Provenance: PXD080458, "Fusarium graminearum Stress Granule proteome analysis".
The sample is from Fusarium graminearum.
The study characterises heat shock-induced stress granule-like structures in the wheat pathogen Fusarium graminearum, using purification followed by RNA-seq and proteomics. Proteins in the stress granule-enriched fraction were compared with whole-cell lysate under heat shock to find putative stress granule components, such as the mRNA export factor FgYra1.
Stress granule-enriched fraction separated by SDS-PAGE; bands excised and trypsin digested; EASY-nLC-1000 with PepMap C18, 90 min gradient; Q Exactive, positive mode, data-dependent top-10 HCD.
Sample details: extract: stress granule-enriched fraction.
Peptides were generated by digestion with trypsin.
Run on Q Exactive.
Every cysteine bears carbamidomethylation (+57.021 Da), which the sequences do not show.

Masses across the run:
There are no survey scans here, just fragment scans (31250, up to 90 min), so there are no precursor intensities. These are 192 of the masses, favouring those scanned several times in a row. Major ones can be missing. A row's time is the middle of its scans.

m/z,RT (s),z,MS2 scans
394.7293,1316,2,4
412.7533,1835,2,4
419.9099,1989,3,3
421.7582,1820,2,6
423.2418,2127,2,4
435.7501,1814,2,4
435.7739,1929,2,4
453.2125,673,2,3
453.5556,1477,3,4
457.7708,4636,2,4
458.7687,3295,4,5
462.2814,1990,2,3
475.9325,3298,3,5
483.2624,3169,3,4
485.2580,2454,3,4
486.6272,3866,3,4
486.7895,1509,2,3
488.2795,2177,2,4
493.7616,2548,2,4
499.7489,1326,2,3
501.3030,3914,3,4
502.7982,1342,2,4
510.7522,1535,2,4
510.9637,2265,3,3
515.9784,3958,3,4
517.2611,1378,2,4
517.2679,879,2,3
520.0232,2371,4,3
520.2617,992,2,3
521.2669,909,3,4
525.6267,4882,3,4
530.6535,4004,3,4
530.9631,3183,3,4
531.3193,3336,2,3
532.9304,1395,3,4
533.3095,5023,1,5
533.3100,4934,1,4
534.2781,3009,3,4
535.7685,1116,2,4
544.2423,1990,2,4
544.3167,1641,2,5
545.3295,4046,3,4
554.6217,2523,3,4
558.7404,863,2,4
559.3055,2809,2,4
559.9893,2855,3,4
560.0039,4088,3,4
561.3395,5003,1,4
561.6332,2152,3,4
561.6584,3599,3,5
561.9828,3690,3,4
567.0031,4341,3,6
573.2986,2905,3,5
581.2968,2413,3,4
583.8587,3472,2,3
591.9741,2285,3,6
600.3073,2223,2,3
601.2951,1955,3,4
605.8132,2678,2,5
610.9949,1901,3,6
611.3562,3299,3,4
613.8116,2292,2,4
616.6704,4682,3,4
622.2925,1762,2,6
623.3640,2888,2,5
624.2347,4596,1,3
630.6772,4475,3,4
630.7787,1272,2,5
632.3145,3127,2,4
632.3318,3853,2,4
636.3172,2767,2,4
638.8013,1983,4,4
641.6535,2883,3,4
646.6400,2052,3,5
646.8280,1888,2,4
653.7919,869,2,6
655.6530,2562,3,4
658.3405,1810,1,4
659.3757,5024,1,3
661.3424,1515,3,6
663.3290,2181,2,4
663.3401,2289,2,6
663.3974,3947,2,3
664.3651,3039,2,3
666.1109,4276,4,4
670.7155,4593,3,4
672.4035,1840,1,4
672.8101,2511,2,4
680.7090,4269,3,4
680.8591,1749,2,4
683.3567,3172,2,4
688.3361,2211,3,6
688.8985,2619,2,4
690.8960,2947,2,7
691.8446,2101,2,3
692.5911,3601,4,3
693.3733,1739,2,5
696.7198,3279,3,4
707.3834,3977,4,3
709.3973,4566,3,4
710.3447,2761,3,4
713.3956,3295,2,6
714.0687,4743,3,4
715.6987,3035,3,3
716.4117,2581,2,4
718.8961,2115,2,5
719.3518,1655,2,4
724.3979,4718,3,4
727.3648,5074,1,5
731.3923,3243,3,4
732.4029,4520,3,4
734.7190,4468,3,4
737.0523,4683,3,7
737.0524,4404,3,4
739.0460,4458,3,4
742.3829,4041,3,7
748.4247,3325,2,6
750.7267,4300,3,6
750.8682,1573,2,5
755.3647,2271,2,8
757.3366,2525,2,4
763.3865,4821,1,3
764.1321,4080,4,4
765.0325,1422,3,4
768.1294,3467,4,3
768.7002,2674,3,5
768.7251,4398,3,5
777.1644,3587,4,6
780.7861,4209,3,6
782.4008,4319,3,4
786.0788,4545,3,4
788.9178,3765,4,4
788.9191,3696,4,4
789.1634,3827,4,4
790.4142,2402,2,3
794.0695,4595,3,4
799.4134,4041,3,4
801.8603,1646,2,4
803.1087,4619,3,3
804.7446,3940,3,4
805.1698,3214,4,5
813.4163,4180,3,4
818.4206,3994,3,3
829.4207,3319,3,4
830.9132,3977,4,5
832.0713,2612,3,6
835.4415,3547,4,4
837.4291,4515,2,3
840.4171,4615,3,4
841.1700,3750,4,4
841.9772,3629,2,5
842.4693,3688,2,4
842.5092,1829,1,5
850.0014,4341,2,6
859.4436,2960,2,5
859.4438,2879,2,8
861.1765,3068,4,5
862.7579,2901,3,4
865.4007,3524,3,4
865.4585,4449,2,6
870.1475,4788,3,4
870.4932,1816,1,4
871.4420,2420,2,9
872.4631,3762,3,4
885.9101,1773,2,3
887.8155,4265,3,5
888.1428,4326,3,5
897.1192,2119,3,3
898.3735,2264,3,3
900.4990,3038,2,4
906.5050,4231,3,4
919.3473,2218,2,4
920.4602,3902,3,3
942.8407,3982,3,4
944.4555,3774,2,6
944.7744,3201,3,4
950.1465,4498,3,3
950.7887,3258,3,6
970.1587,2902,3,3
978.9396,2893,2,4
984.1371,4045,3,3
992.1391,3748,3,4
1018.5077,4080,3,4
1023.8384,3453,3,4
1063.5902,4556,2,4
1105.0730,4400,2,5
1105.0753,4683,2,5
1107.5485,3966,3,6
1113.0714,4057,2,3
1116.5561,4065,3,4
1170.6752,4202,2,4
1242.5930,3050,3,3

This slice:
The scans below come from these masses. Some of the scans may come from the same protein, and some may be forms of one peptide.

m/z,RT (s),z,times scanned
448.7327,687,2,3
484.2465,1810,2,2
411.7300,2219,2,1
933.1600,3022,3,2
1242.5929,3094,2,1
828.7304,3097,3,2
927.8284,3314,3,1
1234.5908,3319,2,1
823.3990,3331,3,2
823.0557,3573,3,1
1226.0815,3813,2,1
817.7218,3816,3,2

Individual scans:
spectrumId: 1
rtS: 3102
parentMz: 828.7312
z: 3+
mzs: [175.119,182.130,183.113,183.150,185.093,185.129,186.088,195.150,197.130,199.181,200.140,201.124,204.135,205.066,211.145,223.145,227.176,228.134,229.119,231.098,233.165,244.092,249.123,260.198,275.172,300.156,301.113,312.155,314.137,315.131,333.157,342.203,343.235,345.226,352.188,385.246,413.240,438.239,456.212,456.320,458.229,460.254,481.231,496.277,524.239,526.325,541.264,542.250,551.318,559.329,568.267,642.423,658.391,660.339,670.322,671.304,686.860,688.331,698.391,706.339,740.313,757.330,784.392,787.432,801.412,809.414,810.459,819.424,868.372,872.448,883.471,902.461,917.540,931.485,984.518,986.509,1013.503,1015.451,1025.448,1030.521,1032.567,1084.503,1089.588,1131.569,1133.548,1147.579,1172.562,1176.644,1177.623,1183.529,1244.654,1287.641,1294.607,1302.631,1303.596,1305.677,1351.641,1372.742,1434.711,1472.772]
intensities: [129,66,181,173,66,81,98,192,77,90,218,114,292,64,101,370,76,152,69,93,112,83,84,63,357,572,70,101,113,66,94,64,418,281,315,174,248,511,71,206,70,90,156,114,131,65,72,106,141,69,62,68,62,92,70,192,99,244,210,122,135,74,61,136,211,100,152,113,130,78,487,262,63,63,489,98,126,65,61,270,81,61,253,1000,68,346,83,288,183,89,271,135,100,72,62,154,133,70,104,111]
Top hit: QVTETFIANEGM(ox)YTGQFIYAGK (confident)
From: Uncharacterized protein (FUG_LOCUS245058, A0A679NLN3, Gibberella zeae)
Peak annotations:
a2	200.14
y2	204.14
b2	228.13
y3	275.17
internal NEG	301.11
b3-NH3	312.16
internal ANE	315.13
internal GQF	333.16
y4	438.24
b4	458.23
b5-H2O	541.26
b5-NH3	542.25
y5	551.32
b6-H2O	688.33
y6	698.39
b6	706.34
b7-H2O	801.41
y7-NH3	809.41
b7	819.42
b8-H2O	872.45
y8	883.47
y9	984.52
b9-H2O	986.51
b10	1133.55
y10	1147.58
b11-H2O	1172.56
y12-CH4SO	1287.64
y11	1294.61
y12	1351.64

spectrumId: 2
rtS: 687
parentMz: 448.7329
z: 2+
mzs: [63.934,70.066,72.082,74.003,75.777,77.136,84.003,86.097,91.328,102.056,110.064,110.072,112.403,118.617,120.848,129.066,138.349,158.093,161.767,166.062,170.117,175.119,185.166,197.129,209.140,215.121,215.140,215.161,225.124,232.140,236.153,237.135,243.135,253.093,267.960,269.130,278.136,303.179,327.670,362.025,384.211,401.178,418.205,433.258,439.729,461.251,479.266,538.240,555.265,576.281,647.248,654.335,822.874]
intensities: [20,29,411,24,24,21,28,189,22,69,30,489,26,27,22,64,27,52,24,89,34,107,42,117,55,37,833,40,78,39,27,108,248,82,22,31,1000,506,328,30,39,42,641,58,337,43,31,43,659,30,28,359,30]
Top hit: EIVHDAGR (confident)
From: Uncharacterized protein (FUG_LOCUS245058, A0A679NLN3, Gibberella zeae)
Peak annotations:
Imm-V	72.08
Imm-L/I	86.10
a1	102.06
Imm-H	110.07
internal AG	129.07
y1-NH3	158.09
y1	175.12
internal VH-CO	209.14
a2	215.14
b2-H2O	225.12
y2	232.14
internal VH	237.14
b2	243.14
internal HD	253.09
y5-H2O²⁺	269.13
y5²⁺	278.14
y3	303.18
y6²⁺	327.67
y7²⁺	384.21
y4-NH3	401.18
y4	418.21
precursor-H2O²⁺	439.73
b4-H2O	461.25
b4	479.27
y5-NH3	538.24
y5	555.27
b5-H2O	576.28
y6	654.34

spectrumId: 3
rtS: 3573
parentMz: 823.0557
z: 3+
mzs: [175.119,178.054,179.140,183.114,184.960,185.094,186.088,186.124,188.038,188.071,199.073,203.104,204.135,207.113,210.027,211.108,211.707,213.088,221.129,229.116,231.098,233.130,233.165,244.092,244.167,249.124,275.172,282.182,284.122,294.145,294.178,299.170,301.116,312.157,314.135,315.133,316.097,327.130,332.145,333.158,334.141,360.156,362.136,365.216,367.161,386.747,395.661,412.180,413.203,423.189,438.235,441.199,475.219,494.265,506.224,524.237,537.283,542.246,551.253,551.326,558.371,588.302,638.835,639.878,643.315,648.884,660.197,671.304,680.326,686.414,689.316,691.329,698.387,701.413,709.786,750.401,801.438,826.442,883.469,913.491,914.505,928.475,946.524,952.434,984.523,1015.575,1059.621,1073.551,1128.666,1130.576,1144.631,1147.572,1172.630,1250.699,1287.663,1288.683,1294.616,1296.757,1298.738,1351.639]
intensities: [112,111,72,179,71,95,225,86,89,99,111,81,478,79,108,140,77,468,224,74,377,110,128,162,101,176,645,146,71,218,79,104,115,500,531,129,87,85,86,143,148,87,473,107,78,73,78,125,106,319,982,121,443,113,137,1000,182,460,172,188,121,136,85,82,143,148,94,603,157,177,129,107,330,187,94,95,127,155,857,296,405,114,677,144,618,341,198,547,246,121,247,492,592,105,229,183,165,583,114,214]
Compared with scan 1, this peptide measures about 17.03 Da lighter. Recurring here: scan 1's y4, y5, y6, y8, y9, y10, y11 and y12. Moved by the same mass: that scan's b2 to 211.11, b4 to 441.20, b6 to 689.32.
Top hit: (pyro)-QVTETFIANEGM(ox)YTGQFIYAGK (confident)
From: Uncharacterized protein (FUG_LOCUS245058, A0A679NLN3, Gibberella zeae)
Peak annotations:
a2	183.11
y2-H2O	186.12
y2	204.14
b2	211.11
y3	275.17
b3-H2O	294.15
internal IAN	299.17
internal NEG	301.12
b3	312.16
internal TET-H2O	314.14
internal ANE	315.13
internal TET	332.15
internal GQF	333.16
a4	413.20
b4-H2O	423.19
y4	438.24
b4	441.20
b5-H2O	524.24
b5	542.25
y5	551.33
b6-H2O	671.30
b6	689.32
y6	698.39
y7	826.44
y8	883.47
y9	984.52
y10	1147.57
y11	1294.62
y12	1351.64
Probably co-isolated: LGPHPIWTNGVPALTEVQLNALK (3+, m/z 823.46): b7 801.44, y9 1015.58, b10 1073.55, y10 1128.67, b11 1172.63, y12 1296.76

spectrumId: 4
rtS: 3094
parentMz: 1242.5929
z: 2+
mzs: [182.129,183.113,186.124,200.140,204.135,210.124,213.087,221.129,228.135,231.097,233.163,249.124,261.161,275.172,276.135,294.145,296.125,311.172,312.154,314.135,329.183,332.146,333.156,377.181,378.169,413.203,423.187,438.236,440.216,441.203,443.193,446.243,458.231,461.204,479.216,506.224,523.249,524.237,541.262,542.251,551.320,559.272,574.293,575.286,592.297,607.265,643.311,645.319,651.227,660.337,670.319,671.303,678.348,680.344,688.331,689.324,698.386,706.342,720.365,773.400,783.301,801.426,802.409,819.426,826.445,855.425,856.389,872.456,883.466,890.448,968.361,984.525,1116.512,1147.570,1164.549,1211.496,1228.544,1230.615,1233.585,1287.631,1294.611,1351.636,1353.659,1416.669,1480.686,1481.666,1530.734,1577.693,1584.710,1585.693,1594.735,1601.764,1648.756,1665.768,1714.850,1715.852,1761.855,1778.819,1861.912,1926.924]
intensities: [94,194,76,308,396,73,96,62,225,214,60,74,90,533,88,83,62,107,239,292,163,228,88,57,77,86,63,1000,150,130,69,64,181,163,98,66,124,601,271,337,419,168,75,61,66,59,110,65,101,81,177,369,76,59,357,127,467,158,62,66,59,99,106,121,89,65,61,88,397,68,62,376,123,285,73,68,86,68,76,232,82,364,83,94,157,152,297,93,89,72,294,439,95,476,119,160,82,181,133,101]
The same neutral mass as scan 1, in a different charge state and at about the same time. Shared peaks include that scan's y4, y5, y6, y8, y9, y10, y11 and y12.
Top hit: QVTETFIANEGM(ox)YTGQFIYAGK (confident)
From: Uncharacterized protein (FUG_LOCUS245058, A0A679NLN3, Gibberella zeae)
Peak annotations:
y2-H2O	186.12
a2	200.14
y2	204.14
b2-H2O	210.12
internal TE-H2O	213.09
internal TF-CO	221.13
b2	228.14
internal TE	231.10
internal FI-CO	233.16
internal TF	249.12
internal FI	261.16
y3	275.17
internal QF	276.14
b3-H2O	311.17
b3-NH3	312.15
internal TET-H2O	314.14
b3	329.18
internal TET	332.15
internal GQF	333.16
internal ETF	378.17
y4	438.24
b4-H2O	440.22
b4-NH3	441.20
internal FIAN	446.24
b4	458.23
internal TETF	479.22
b5-H2O	541.26
b5-NH3	542.25
y5	551.32
b5	559.27
a6	678.35
b6-H2O	688.33
b6-NH3	689.32
y6	698.39
b6	706.34
b7-H2O	801.43
b7-NH3	802.41
b7	819.43
y7	826.45
b8-H2O	872.46
y8	883.47
b8	890.45
y9	984.53
b10-NH3	1116.51
y10	1147.57
y11-CH4SO	1230.62
precursor-H2O²⁺	1233.59
y12-CH4SO	1287.63
y11	1294.61
y12	1351.64
y13	1480.69
y14-CH4SO	1530.73
y14-NH3	1577.69
b14-NH3	1584.71
y14	1594.74
y15-CH4SO	1601.76
y15-NH3	1648.76
y15	1665.77
y16-CH4SO	1714.85
y16-CH4SO+i	1715.85
y16	1778.82
y17-CH4SO	1861.91

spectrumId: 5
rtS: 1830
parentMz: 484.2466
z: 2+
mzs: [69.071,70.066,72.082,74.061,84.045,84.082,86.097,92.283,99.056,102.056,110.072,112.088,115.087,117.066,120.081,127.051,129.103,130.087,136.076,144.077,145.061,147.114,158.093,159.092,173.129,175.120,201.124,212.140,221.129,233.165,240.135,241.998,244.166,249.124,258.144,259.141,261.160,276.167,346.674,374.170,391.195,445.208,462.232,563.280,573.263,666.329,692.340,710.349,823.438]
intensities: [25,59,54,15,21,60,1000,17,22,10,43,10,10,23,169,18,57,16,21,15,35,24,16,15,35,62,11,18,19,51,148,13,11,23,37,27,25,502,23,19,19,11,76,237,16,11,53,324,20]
Top hit: GSIFTAN(deam)TR (confident)
From: Uncharacterized protein (FUG_LOCUS245058, A0A679NLN3, Gibberella zeae)
Peak annotations:
Imm-T	74.06
Imm-L/I	86.10
Imm-R-NH3	112.09
a2	117.07
Imm-F	120.08
b2-H2O	127.05
b2	145.06
y1-NH3	158.09
internal SI-CO	173.13
y1	175.12
internal SI	201.12
internal FT-CO	221.13
internal IF-CO	233.17
b3-H2O	240.14
internal FT	249.12
b3	258.14
y2-NH3	259.14
internal IF	261.16
y2	276.17
y6-H2O²⁺	346.67
y3-NH3	374.17
y3	391.20
y4-NH3	445.21
y4	462.23
y5	563.28
y6-H2O	692.34
y6	710.35
y7	823.44

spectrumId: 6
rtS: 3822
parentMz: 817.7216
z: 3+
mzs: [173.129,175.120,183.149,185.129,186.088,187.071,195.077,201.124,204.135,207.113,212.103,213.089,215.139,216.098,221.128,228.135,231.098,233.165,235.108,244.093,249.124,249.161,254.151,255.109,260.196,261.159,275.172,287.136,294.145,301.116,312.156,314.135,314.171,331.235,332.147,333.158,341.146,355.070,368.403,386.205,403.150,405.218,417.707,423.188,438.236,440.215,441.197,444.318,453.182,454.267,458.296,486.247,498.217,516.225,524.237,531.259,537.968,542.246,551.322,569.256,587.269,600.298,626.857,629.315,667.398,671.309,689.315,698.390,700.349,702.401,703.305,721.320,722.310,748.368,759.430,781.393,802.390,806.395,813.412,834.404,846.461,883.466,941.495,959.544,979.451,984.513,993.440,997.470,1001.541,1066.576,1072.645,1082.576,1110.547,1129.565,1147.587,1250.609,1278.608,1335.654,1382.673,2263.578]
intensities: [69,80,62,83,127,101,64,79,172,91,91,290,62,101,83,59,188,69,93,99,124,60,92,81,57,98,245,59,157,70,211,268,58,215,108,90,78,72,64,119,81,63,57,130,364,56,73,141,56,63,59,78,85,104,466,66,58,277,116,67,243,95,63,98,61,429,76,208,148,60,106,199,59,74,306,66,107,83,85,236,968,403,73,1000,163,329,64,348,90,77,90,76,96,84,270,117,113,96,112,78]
Compared with scan 3, the neutral mass is about 16.00 Da lighter. The peaks in common include that scan's y2, y3, y4, y5, y6, y8, y9 and y10. Moved by the same mass: scan 3's y11 to 1278.61, y12 to 1335.65.
Top hit: (pyro)-QVTETFIANEGMYTGQFIYAGK (confident)
From: Uncharacterized protein (FUG_LOCUS245058, A0A679NLN3, Gibberella zeae)
Peak annotations:
y2	204.14
y3	275.17
internal TGQ	287.14
b3-H2O	294.15
internal NEG	301.12
b3	312.16
internal TET-H2O	314.14
internal TET	332.15
internal GQF	333.16
y7-NH3²⁺	405.22
b4-H2O	423.19
y4	438.24
b4	441.20
internal GMYT	453.18
b5-H2O	524.24
b5	542.25
y5	551.32
b6-H2O	671.31
b6	689.32
y6	698.39
b7	802.39
y8	883.47
y9	984.51
y18-NH3²⁺	997.47
y10-H2O	1129.57
y10	1147.59
y11	1278.61
y12	1335.65

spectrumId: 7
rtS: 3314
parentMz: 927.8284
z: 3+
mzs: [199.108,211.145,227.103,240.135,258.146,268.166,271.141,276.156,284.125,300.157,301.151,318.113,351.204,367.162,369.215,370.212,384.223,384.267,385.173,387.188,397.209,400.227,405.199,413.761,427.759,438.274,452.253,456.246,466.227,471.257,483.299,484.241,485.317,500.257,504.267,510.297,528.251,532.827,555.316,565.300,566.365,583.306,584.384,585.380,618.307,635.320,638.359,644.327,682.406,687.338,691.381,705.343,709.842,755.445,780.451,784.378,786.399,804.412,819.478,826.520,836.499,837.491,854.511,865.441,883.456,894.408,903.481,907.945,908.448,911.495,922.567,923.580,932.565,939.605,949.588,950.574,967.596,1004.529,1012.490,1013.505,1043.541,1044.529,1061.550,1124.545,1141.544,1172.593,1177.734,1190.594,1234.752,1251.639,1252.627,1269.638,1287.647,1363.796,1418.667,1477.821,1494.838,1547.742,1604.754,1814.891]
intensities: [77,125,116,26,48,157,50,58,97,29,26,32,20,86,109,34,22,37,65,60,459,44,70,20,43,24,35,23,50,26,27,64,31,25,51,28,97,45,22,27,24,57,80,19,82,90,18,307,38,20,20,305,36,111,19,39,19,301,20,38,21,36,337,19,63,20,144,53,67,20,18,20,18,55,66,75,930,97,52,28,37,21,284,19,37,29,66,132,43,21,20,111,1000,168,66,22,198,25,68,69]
Top hit: KAALTVGNVLPLGEMPEGTVVSNVEEK (confident)
From: Uncharacterized protein (FUG_LOCUS245058, A0A679NLN3, Gibberella zeae)
Peak annotations:
internal PE-CO	199.11
internal LP	211.15
internal PE	227.10
y2-H2O	258.15
internal PLG	268.17
internal VGN	271.14
y2	276.16
internal PEG	284.13
internal LGE	300.16
internal VSN	301.15
internal GEM	318.11
internal VGNV	370.21
internal GNVL	384.22
internal PEGT	385.17
y3-H2O	387.19
internal PLGE	397.21
y3	405.20
b9²⁺	427.76
internal PEGTV	484.24
y4	504.27
internal PLGEM	528.25
b11²⁺	532.83
b6-H2O	566.37
internal PEGTVV	583.31
b6	584.38
y5	618.31
y12-H2O²⁺	635.32
y12²⁺	644.33
b14²⁺	682.41
y6-H2O	687.34
y6	705.34
y13²⁺	709.84
b8	755.45
y7-H2O	786.40
y7	804.41
a9	826.52
b9-H2O	836.50
b9-NH3	837.49
b9	854.51
y8	903.48
y17²⁺	907.95
y17²⁺+i	908.45
a10	939.61
b10-H2O	949.59
b10-NH3	950.57
b10	967.60
y9	1004.53
y10-H2O	1043.54
y10-NH3	1044.53
y10	1061.55
y11-H2O	1172.59
b12	1177.73
y11	1190.59
b13	1234.75
y12-H2O	1269.64
y12	1287.65
b14	1363.80
b15-NH3	1477.82
b15	1494.84
y14	1547.74
y15	1604.75
y17	1814.89

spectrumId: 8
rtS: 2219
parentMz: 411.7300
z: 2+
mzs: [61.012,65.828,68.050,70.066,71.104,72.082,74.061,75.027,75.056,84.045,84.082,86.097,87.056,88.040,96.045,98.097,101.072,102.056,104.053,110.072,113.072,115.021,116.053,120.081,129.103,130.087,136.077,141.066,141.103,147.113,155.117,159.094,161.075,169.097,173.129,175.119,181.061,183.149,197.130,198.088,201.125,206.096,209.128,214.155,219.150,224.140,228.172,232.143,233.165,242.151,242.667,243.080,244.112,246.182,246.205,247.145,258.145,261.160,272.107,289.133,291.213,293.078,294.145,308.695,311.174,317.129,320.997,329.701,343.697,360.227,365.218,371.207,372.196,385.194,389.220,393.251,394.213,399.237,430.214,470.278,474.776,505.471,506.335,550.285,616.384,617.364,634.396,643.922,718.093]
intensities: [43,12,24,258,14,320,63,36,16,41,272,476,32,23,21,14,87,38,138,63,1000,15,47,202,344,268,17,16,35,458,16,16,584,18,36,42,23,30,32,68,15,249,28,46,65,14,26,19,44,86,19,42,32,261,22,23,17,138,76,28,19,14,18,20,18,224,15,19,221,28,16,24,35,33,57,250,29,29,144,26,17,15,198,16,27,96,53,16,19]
Top hit: SVGWFVK (doubtful)
From: Transcription factor domain-containing protein (FUG_LOCUS580594, A0A4E9EQE8, Gibberella zeae), if the peptide is right
Peak annotations:
Imm-V	72.08
Imm-K-NH3	84.08
Imm-F	120.08
y1-H2O	129.10
y1-NH3	130.09
y1	147.11
Imm-W	159.09
b2-H2O	169.10
y2-H2O	228.17
y2	246.18
y3	393.25
b4	430.21

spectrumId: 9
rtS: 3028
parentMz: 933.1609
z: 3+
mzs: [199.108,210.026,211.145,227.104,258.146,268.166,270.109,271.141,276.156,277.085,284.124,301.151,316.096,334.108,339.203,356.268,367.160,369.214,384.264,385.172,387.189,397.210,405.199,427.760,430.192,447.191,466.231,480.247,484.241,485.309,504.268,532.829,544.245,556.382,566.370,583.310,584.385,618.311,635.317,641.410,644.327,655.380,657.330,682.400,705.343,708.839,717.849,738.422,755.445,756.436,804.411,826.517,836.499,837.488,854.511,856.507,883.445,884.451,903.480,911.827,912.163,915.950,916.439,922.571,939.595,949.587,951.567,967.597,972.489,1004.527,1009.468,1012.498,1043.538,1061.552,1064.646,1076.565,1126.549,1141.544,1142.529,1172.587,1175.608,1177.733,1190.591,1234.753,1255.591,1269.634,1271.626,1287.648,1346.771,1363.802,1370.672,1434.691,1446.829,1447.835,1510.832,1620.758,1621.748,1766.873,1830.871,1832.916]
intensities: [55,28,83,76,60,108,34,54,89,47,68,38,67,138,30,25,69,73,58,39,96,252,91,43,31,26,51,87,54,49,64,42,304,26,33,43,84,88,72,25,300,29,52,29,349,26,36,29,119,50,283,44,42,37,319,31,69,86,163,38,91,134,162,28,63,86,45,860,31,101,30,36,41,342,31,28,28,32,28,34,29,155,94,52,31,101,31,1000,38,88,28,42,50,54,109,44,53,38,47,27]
Compared with scan 7, this peptide measures about 16.00 Da heavier. The peaks in common include scan 7's y6, y7, y8, y9, y10, y11, y12 and y12²⁺. Moved by the same mass, divided by the ion's charge: that scan's b15 to 1510.83, y13²⁺ to 717.85, y15 to 1620.76, y17 to 1830.87, y17²⁺ to 915.95.
Top hit: KAALTVGNVLPLGEM(ox)PEGTVVSNVEEK (confident)
From: Uncharacterized protein (FUG_LOCUS245058, A0A679NLN3, Gibberella zeae)
Peak annotations:
internal PE-CO	199.11
internal LP	211.15
internal PE	227.10
y2-H2O	258.15
internal PLG	268.17
internal VGN	271.14
y2	276.16
internal EM(ox)	277.09
internal PEG	284.12
internal VSN	301.15
internal GEM(ox)-H2O	316.10
internal GEM(ox)	334.11
a4	356.27
b4	384.26
internal PEGT	385.17
y3-H2O	387.19
internal PLGE	397.21
y3	405.20
b9²⁺	427.76
internal SNVE	430.19
internal LGEM(ox)	447.19
internal PEGTV	484.24
b5	485.31
y4	504.27
b11²⁺	532.83
internal PLGEM(ox)	544.25
b6-H2O	566.37
internal PEGTVV	583.31
y5	618.31
y12-H2O²⁺	635.32
y12²⁺	644.33
b14²⁺	682.40
y6	705.34
y13-H2O²⁺	708.84
y13²⁺	717.85
b8-NH3	738.42
b8	755.45
y7	804.41
a9	826.52
b9-H2O	836.50
b9-NH3	837.49
b9	854.51
y8	903.48
precursor-CH4SO³⁺	911.83
precursor-CH4SO³⁺+i	912.16
y17²⁺	915.95
a10	939.60
b10-H2O	949.59
b10	967.60
y18²⁺	972.49
y9	1004.53
y10-H2O	1043.54
y10	1061.55
b11	1064.65
y11-H2O	1172.59
b12	1177.73
y11	1190.59
b13	1234.75
y12-H2O	1269.63
y12	1287.65
b14-NH3	1346.77
b14	1363.80
y13	1434.69
b15-CH4SO	1446.83
b15-CH4SO+i	1447.84
b15	1510.83
y15	1620.76
y15+i	1621.75
y17	1830.87

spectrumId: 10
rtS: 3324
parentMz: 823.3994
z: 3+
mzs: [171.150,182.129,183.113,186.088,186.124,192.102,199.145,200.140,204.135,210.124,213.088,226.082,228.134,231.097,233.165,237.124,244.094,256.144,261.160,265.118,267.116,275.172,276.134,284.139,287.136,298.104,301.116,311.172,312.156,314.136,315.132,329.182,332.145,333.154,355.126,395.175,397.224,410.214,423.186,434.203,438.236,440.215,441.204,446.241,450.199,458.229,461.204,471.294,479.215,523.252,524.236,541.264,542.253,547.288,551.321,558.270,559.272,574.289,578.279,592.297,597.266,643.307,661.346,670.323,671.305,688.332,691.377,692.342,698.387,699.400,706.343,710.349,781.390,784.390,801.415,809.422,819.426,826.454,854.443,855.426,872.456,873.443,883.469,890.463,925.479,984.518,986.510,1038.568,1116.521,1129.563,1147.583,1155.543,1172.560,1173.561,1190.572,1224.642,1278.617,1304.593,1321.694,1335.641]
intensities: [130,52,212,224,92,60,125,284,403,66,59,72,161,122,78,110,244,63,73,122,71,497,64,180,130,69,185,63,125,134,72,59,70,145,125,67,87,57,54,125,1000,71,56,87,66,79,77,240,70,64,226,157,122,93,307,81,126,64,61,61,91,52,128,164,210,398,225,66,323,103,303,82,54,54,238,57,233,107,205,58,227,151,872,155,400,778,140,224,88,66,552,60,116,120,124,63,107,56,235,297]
Relative to scan 4, the neutral mass is about 15.99 Da lighter. Recurring here: scan 4's y3, y4, y5, y6, y7, y8, y9 and y10. Moved by the same mass: scan 4's y11 to 1278.62, y12 to 1335.64.
Top hit: QVTETFIANEGMYTGQFIYAGK (confident)
From: Uncharacterized protein (FUG_LOCUS245058, A0A679NLN3, Gibberella zeae)
Peak annotations:
internal AN	186.09
y2-H2O	186.12
a2	200.14
y2	204.14
b2-H2O	210.12
internal TE-H2O	213.09
internal NE-H2O	226.08
b2	228.13
internal TE	231.10
internal FI-CO	233.17
internal YT-CO	237.12
internal NE	244.09
internal FI	261.16
internal YT	265.12
y3	275.17
internal QF	276.13
internal TGQ	287.14
internal NEG	301.12
b3-H2O	311.17
b3-NH3	312.16
internal TET-H2O	314.14
internal ANE	315.13
b3	329.18
internal TET	332.15
internal GQF	333.15
internal TGQF	434.20
y4	438.24
b4-H2O	440.22
b4-NH3	441.20
internal FIAN	446.24
internal YTGQ	450.20
b4	458.23
internal TETF	479.22
b5-H2O	541.26
y5	551.32
b5	559.27
y10²⁺	574.29
b6-H2O	688.33
y6	698.39
b6	706.34
b7-H2O	801.42
y7-NH3	809.42
b7	819.43
y7	826.45
b8-H2O	872.46
b8-NH3	873.44
y8	883.47
b8	890.46
y9	984.52
b10-NH3	1116.52
y10-H2O	1129.56
y10	1147.58
b11-H2O	1172.56
b11-H2O+i	1173.56
b11	1190.57
y11	1278.62
b12-NH3	1304.59
y12	1335.64

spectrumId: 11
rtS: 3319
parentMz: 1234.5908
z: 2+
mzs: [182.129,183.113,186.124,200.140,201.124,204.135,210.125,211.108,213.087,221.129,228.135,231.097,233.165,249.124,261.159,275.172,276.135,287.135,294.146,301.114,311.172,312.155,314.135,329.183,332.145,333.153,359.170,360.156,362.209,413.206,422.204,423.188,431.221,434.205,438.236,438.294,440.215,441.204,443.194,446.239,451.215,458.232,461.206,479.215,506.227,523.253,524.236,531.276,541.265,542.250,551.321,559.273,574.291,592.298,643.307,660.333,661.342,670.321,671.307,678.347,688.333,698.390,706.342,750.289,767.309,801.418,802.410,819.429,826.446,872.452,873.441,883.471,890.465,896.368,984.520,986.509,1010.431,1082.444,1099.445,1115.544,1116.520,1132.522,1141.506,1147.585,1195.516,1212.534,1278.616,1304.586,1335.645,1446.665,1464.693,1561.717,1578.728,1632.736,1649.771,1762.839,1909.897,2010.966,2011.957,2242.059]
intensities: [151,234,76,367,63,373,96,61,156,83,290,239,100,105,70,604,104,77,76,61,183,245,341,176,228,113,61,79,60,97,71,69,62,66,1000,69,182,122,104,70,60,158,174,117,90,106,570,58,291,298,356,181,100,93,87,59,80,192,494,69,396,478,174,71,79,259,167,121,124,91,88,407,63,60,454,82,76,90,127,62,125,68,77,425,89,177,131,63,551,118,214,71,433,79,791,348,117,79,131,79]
Same neutral mass as scan 10, at another charge and at about the same time. The peaks in common include that scan's y5, y6, y7, y8, y9, y10, y11 and y12.
Top hit: QVTETFIANEGMYTGQFIYAGK (confident)
From: Uncharacterized protein (FUG_LOCUS245058, A0A679NLN3, Gibberella zeae)
Peak annotations:
internal VT-H2O	183.11
y2-H2O	186.12
a2	200.14
internal VT	201.12
y2	204.14
b2-H2O	210.13
b2-NH3	211.11
internal TE-H2O	213.09
internal TF-CO	221.13
b2	228.14
internal TE	231.10
internal FI-CO	233.17
internal TF	249.12
internal FI	261.16
y3	275.17
internal QF	276.14
internal TGQ	287.14
internal NEG	301.11
b3-H2O	311.17
b3-NH3	312.16
internal TET-H2O	314.14
b3	329.18
internal TET	332.15
internal TFI	362.21
internal TGQF	434.21
y4	438.24
b4-H2O	440.22
b4-NH3	441.20
internal FIAN	446.24
internal TETF	479.22
a5	531.28
b5-H2O	541.27
b5-NH3	542.25
y5	551.32
b5	559.27
a6	678.35
b6-H2O	688.33
y6	698.39
b6	706.34
b7-H2O	801.42
b7-NH3	802.41
b7	819.43
y7	826.45
b8-H2O	872.45
b8-NH3	873.44
y8	883.47
b8	890.47
y9	984.52
b10-H2O	1115.54
b10-NH3	1116.52
y10	1147.59
y11	1278.62
b12-NH3	1304.59
y12	1335.65
y13-H2O	1446.67
y13	1464.69
y14-NH3	1561.72
y14	1578.73
y15-NH3	1632.74
y15	1649.77
y16	1762.84
y18	2010.97
y18+i	2011.96

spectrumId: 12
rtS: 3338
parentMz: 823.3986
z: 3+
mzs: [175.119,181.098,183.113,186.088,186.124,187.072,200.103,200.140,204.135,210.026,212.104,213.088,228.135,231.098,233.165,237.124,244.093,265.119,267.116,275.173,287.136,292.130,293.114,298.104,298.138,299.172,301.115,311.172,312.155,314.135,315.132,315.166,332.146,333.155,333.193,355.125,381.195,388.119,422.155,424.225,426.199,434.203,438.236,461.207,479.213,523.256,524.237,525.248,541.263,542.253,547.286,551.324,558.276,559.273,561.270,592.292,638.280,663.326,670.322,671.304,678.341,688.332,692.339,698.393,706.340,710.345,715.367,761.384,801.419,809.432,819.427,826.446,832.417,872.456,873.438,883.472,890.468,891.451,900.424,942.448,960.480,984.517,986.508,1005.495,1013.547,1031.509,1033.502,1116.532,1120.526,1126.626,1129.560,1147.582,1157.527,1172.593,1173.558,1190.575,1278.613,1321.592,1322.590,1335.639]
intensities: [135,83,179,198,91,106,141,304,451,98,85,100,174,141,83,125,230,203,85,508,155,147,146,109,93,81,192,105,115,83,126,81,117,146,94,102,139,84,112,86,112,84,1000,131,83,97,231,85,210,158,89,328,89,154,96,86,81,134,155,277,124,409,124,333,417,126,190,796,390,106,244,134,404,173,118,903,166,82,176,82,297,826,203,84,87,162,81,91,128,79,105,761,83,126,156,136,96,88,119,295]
The same precursor as scan 10 and at about the same time. Recurring here: scan 10's y5, y6, y7, y8, y9, y10, y11 and y12.
Top hit: QVTETFIANEGMYTGQFIYAGK (confident)
From: Uncharacterized protein (FUG_LOCUS245058, A0A679NLN3, Gibberella zeae)
Peak annotations:
internal AN	186.09
y2-H2O	186.12
internal EG	187.07
a2	200.14
y2	204.14
internal TE-H2O	213.09
b2	228.14
internal TE	231.10
internal YT-CO	237.12
internal NE	244.09
internal YT	265.12
y3	275.17
internal TGQ	287.14
internal YAG	292.13
internal IAN	299.17
internal NEG	301.12
b3-H2O	311.17
b3-NH3	312.16
internal TET-H2O	314.14
internal ANE	315.13
internal TET	332.15
internal GQF	333.16
internal FIY	424.23
internal TGQF	434.20
y4	438.24
internal TETF	479.21
b5-H2O	541.26
b5-NH3	542.25
y5	551.32
b5	559.27
b6-H2O	688.33
y6	698.39
b6	706.34
b7-H2O	801.42
y7-NH3	809.43
b7	819.43
y7	826.45
b8-H2O	872.46
b8-NH3	873.44
y8	883.47
b8	890.47
y9	984.52
b9-H2O	986.51
b10-NH3	1116.53
y10-H2O	1129.56
y10	1147.58
b11-NH3	1173.56
b11	1190.58
y11	1278.61
y12	1335.64

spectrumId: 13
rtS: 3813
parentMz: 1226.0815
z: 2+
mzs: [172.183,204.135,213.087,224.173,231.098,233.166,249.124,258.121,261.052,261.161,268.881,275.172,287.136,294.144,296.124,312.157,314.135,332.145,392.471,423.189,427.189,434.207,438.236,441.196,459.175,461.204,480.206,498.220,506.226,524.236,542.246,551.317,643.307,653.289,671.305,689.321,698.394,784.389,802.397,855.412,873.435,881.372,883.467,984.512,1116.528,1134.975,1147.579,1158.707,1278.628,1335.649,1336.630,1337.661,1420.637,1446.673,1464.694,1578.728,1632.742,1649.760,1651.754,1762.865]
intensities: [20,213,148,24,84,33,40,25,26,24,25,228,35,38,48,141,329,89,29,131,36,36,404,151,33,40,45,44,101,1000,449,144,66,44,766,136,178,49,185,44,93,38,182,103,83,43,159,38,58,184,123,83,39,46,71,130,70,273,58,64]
The same neutral mass as scan 6, in a different charge state and at about the same time. Recurring here: that scan's y4, y5, y6, y8, y9, y10, y11 and y12.
Top hit: (pyro)-QVTETFIANEGMYTGQFIYAGK (confident)
From: Uncharacterized protein (FUG_LOCUS245058, A0A679NLN3, Gibberella zeae)
Peak annotations:
y2	204.14
internal TE-H2O	213.09
internal TE	231.10
internal FI-CO	233.17
internal TF	249.12
internal FI	261.16
y3	275.17
internal TGQ	287.14
b3-H2O	294.14
b3	312.16
internal TET-H2O	314.14
internal TET	332.15
b4-H2O	423.19
internal TGQF	434.21
y4	438.24
b4	441.20
b5-H2O	524.24
b5	542.25
y5	551.32
b6-H2O	671.31
b6	689.32
y6	698.39
b7-H2O	784.39
b7	802.40
b8-H2O	855.41
b8	873.44
y8	883.47
y9	984.51
b10	1116.53
y10	1147.58
y11	1278.63
y12	1335.65
y13-H2O	1446.67
y13	1464.69
y14	1578.73
y15-NH3	1632.74
y15	1649.76
y16	1762.87

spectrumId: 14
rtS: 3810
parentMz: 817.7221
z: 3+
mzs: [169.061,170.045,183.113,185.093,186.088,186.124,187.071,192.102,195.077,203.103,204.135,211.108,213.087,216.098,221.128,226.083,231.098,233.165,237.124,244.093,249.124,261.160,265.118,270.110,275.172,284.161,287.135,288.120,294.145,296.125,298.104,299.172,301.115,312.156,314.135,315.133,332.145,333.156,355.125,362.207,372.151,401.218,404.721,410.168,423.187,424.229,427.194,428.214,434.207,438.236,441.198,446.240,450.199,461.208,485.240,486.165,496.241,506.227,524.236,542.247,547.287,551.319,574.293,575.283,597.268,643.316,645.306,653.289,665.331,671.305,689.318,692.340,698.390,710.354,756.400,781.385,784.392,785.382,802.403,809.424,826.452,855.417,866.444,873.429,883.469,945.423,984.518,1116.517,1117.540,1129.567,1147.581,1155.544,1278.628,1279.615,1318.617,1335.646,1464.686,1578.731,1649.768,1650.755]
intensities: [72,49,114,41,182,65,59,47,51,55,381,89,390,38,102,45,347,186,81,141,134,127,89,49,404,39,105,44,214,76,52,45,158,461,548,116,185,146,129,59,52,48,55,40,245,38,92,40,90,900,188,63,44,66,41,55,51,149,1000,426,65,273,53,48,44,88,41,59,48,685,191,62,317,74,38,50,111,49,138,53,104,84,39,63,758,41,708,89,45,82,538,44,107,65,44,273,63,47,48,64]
Same precursor as scan 6 and at about the same time. Shared peaks include that scan's y4, y5, y6, y8, y9, y10, y11 and y12.
Top hit: (pyro)-QVTETFIANEGMYTGQFIYAGK (confident)
From: Uncharacterized protein (FUG_LOCUS245058, A0A679NLN3, Gibberella zeae)
Peak annotations:
internal EG-H2O	169.06
a2	183.11
internal AN	186.09
y2-H2O	186.12
internal EG	187.07
internal TE-CO	203.10
y2	204.14
b2	211.11
internal TE-H2O	213.09
internal NE-CO	216.10
internal TF-CO	221.13
internal NE-H2O	226.08
internal TE	231.10
internal FI-CO	233.17
internal YT-CO	237.12
internal NE	244.09
internal TF	249.12
internal FI	261.16
internal YT	265.12
y3	275.17
a3	284.16
internal TGQ	287.14
b3-H2O	294.15
internal IAN	299.17
internal NEG	301.12
b3	312.16
internal TET-H2O	314.14
internal ANE	315.13
internal TET	332.15
internal GQF	333.16
internal TFI	362.21
internal ANEG	372.15
b4-H2O	423.19
internal IANE	428.21
internal TGQF	434.21
y4	438.24
b4	441.20
internal FIAN	446.24
internal YTGQ	450.20
b5-H2O	524.24
b5	542.25
y5	551.32
y10²⁺	574.29
b6-H2O	671.31
b6	689.32
y6	698.39
b7-H2O	784.39
b7	802.40
y7-NH3	809.42
y7	826.45
y8-NH3	866.44
b8	873.43
y8	883.47
y9	984.52
b10	1116.52
y10-H2O	1129.57
y10	1147.58
b11-H2O	1155.54
y11	1278.63
y12-NH3	1318.62
y12	1335.65
y13	1464.69
y14	1578.73
y15	1649.77

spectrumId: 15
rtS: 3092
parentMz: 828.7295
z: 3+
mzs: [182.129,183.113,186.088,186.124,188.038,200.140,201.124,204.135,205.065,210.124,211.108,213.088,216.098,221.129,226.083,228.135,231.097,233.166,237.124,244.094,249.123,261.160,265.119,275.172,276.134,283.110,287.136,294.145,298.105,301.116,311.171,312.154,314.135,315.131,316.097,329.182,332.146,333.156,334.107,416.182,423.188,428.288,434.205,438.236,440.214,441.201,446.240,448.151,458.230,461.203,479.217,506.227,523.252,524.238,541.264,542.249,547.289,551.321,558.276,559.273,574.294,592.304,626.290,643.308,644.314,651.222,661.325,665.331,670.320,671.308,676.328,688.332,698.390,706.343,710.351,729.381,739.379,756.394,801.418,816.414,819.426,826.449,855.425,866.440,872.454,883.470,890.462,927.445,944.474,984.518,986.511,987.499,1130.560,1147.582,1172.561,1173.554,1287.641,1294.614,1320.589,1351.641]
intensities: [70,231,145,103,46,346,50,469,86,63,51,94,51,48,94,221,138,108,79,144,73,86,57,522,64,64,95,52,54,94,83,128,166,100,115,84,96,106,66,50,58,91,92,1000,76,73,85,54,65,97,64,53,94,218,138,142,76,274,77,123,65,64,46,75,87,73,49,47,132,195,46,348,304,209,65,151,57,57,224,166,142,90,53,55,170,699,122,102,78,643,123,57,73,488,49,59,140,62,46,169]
Same neutral mass as scan 4, at another charge and at about the same time. The peaks in common include scan 4's y5, y6, y7, y8, y9, y10, y11 and y12.
Top hit: QVTETFIANEGM(ox)YTGQFIYAGK (confident)
From: Uncharacterized protein (FUG_LOCUS245058, A0A679NLN3, Gibberella zeae)
Peak annotations:
internal VT-H2O	183.11
internal AN	186.09
y2-H2O	186.12
a2	200.14
internal VT	201.12
y2	204.14
internal GM(ox)	205.07
b2-H2O	210.12
b2-NH3	211.11
internal TE-H2O	213.09
internal NE-CO	216.10
internal TF-CO	221.13
internal NE-H2O	226.08
b2	228.14
internal TE	231.10
internal FI-CO	233.17
internal YT-CO	237.12
internal NE	244.09
internal TF	249.12
internal FI	261.16
internal YT	265.12
y3	275.17
internal QF	276.13
internal TGQ	287.14
internal NEG	301.12
b3-H2O	311.17
b3-NH3	312.15
internal TET-H2O	314.14
internal ANE	315.13
internal EGM(ox)-H2O	316.10
b3	329.18
internal TET	332.15
internal GQF	333.16
internal EGM(ox)	334.11
internal TGQF	434.21
y4	438.24
b4-H2O	440.21
b4-NH3	441.20
internal FIAN	446.24
internal NEGM(ox)	448.15
b4	458.23
internal TETF	479.22
b5-H2O	541.26
b5-NH3	542.25
y5	551.32
b5	559.27
y10²⁺	574.29
y12²⁺	676.33
b6-H2O	688.33
y6	698.39
b6	706.34
b7-H2O	801.42
b7	819.43
y7	826.45
y8-NH3	866.44
b8-H2O	872.45
y8	883.47
b8	890.46
y9	984.52
y10-NH3	1130.56
y10	1147.58
b11-H2O	1172.56
b11-NH3	1173.55
y12-CH4SO	1287.64
y11	1294.61
b12-NH3	1320.59
y12	1351.64
Probably co-isolated: LNTGQEIPAVGLGTWQSPAGEVEK (3+, m/z 827.76): b6 643.31, y7 729.38, b7 756.39, y8 816.41, y9 944.47

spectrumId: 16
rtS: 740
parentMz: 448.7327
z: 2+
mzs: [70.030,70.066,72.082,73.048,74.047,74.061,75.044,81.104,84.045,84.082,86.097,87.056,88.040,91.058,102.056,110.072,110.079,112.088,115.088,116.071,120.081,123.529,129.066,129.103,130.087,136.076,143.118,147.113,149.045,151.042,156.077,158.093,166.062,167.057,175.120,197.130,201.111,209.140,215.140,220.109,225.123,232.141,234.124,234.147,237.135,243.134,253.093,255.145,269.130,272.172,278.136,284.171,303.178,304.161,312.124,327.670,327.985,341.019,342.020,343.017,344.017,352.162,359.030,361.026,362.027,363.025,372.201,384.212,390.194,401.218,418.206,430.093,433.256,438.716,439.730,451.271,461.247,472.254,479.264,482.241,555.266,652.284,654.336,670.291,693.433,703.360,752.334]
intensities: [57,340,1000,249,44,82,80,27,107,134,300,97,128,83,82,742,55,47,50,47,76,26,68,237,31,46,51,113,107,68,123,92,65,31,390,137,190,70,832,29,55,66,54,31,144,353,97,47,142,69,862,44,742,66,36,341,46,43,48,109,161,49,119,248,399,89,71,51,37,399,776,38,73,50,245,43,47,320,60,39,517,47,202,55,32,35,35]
Same precursor as scan 2. The peaks in common include that scan's y2, y3, y4, y5, y5²⁺, y6, y6²⁺ and y7²⁺.
Top hit: EIVHDAGR (confident)
From: Uncharacterized protein (FUG_LOCUS245058, A0A679NLN3, Gibberella zeae)
Peak annotations:
Imm-V	72.08
Imm-E-H2O	84.05
Imm-L/I	86.10
Imm-D	88.04
a1	102.06
Imm-H	110.07
Imm-R-NH3	112.09
internal AG	129.07
y1-NH3	158.09
y1	175.12
internal VH-CO	209.14
a2	215.14
b2-H2O	225.12
y2	232.14
internal VH	237.14
b2	243.13
internal HD	253.09
y5-H2O²⁺	269.13
y5²⁺	278.14
y3	303.18
y6²⁺	327.67
internal VHD	352.16
y7²⁺	384.21
y4	418.21
precursor-H2O²⁺	439.73
a4	451.27
b4	479.26
y5	555.27
y6	654.34

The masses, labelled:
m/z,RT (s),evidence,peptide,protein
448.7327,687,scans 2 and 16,EIVHDAGR,Uncharacterized protein (A0A679NLN3)
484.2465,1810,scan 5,GSIFTAN(deam)TR,Uncharacterized protein (A0A679NLN3)
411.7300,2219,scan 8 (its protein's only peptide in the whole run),SVGWFVK (only a guess),"Transcription factor domain-containing protein (A0A4E9EQE8), if the peptide is right (rests on one peptide)"
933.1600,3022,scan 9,KAALTVGNVLPLGEM(ox)PEGTVVSNVEEK,Uncharacterized protein (A0A679NLN3)
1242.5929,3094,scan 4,QVTETFIANEGM(ox)YTGQFIYAGK,Uncharacterized protein (A0A679NLN3)
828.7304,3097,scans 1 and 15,QVTETFIANEGM(ox)YTGQFIYAGK,Uncharacterized protein (A0A679NLN3)
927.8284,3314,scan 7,KAALTVGNVLPLGEMPEGTVVSNVEEK,Uncharacterized protein (A0A679NLN3)
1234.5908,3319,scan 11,QVTETFIANEGMYTGQFIYAGK,Uncharacterized protein (A0A679NLN3)
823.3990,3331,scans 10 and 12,QVTETFIANEGMYTGQFIYAGK,Uncharacterized protein (A0A679NLN3)
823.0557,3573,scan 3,(pyro)-QVTETFIANEGM(ox)YTGQFIYAGK,Uncharacterized protein (A0A679NLN3)
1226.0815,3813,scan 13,(pyro)-QVTETFIANEGMYTGQFIYAGK,Uncharacterized protein (A0A679NLN3)
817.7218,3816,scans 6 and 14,(pyro)-QVTETFIANEGMYTGQFIYAGK,Uncharacterized protein (A0A679NLN3)

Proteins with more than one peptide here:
- Scans 1, 2, 3, 4, 5, 6, 7, 9, 10, 11, 12, 13, 14, 15 and 16: 4 peptides of Uncharacterized protein (FUG_LOCUS245058, A0A679NLN3, Gibberella zeae). These scans cover residues 13-21, 47-54 and 71-119 of its 254 residues.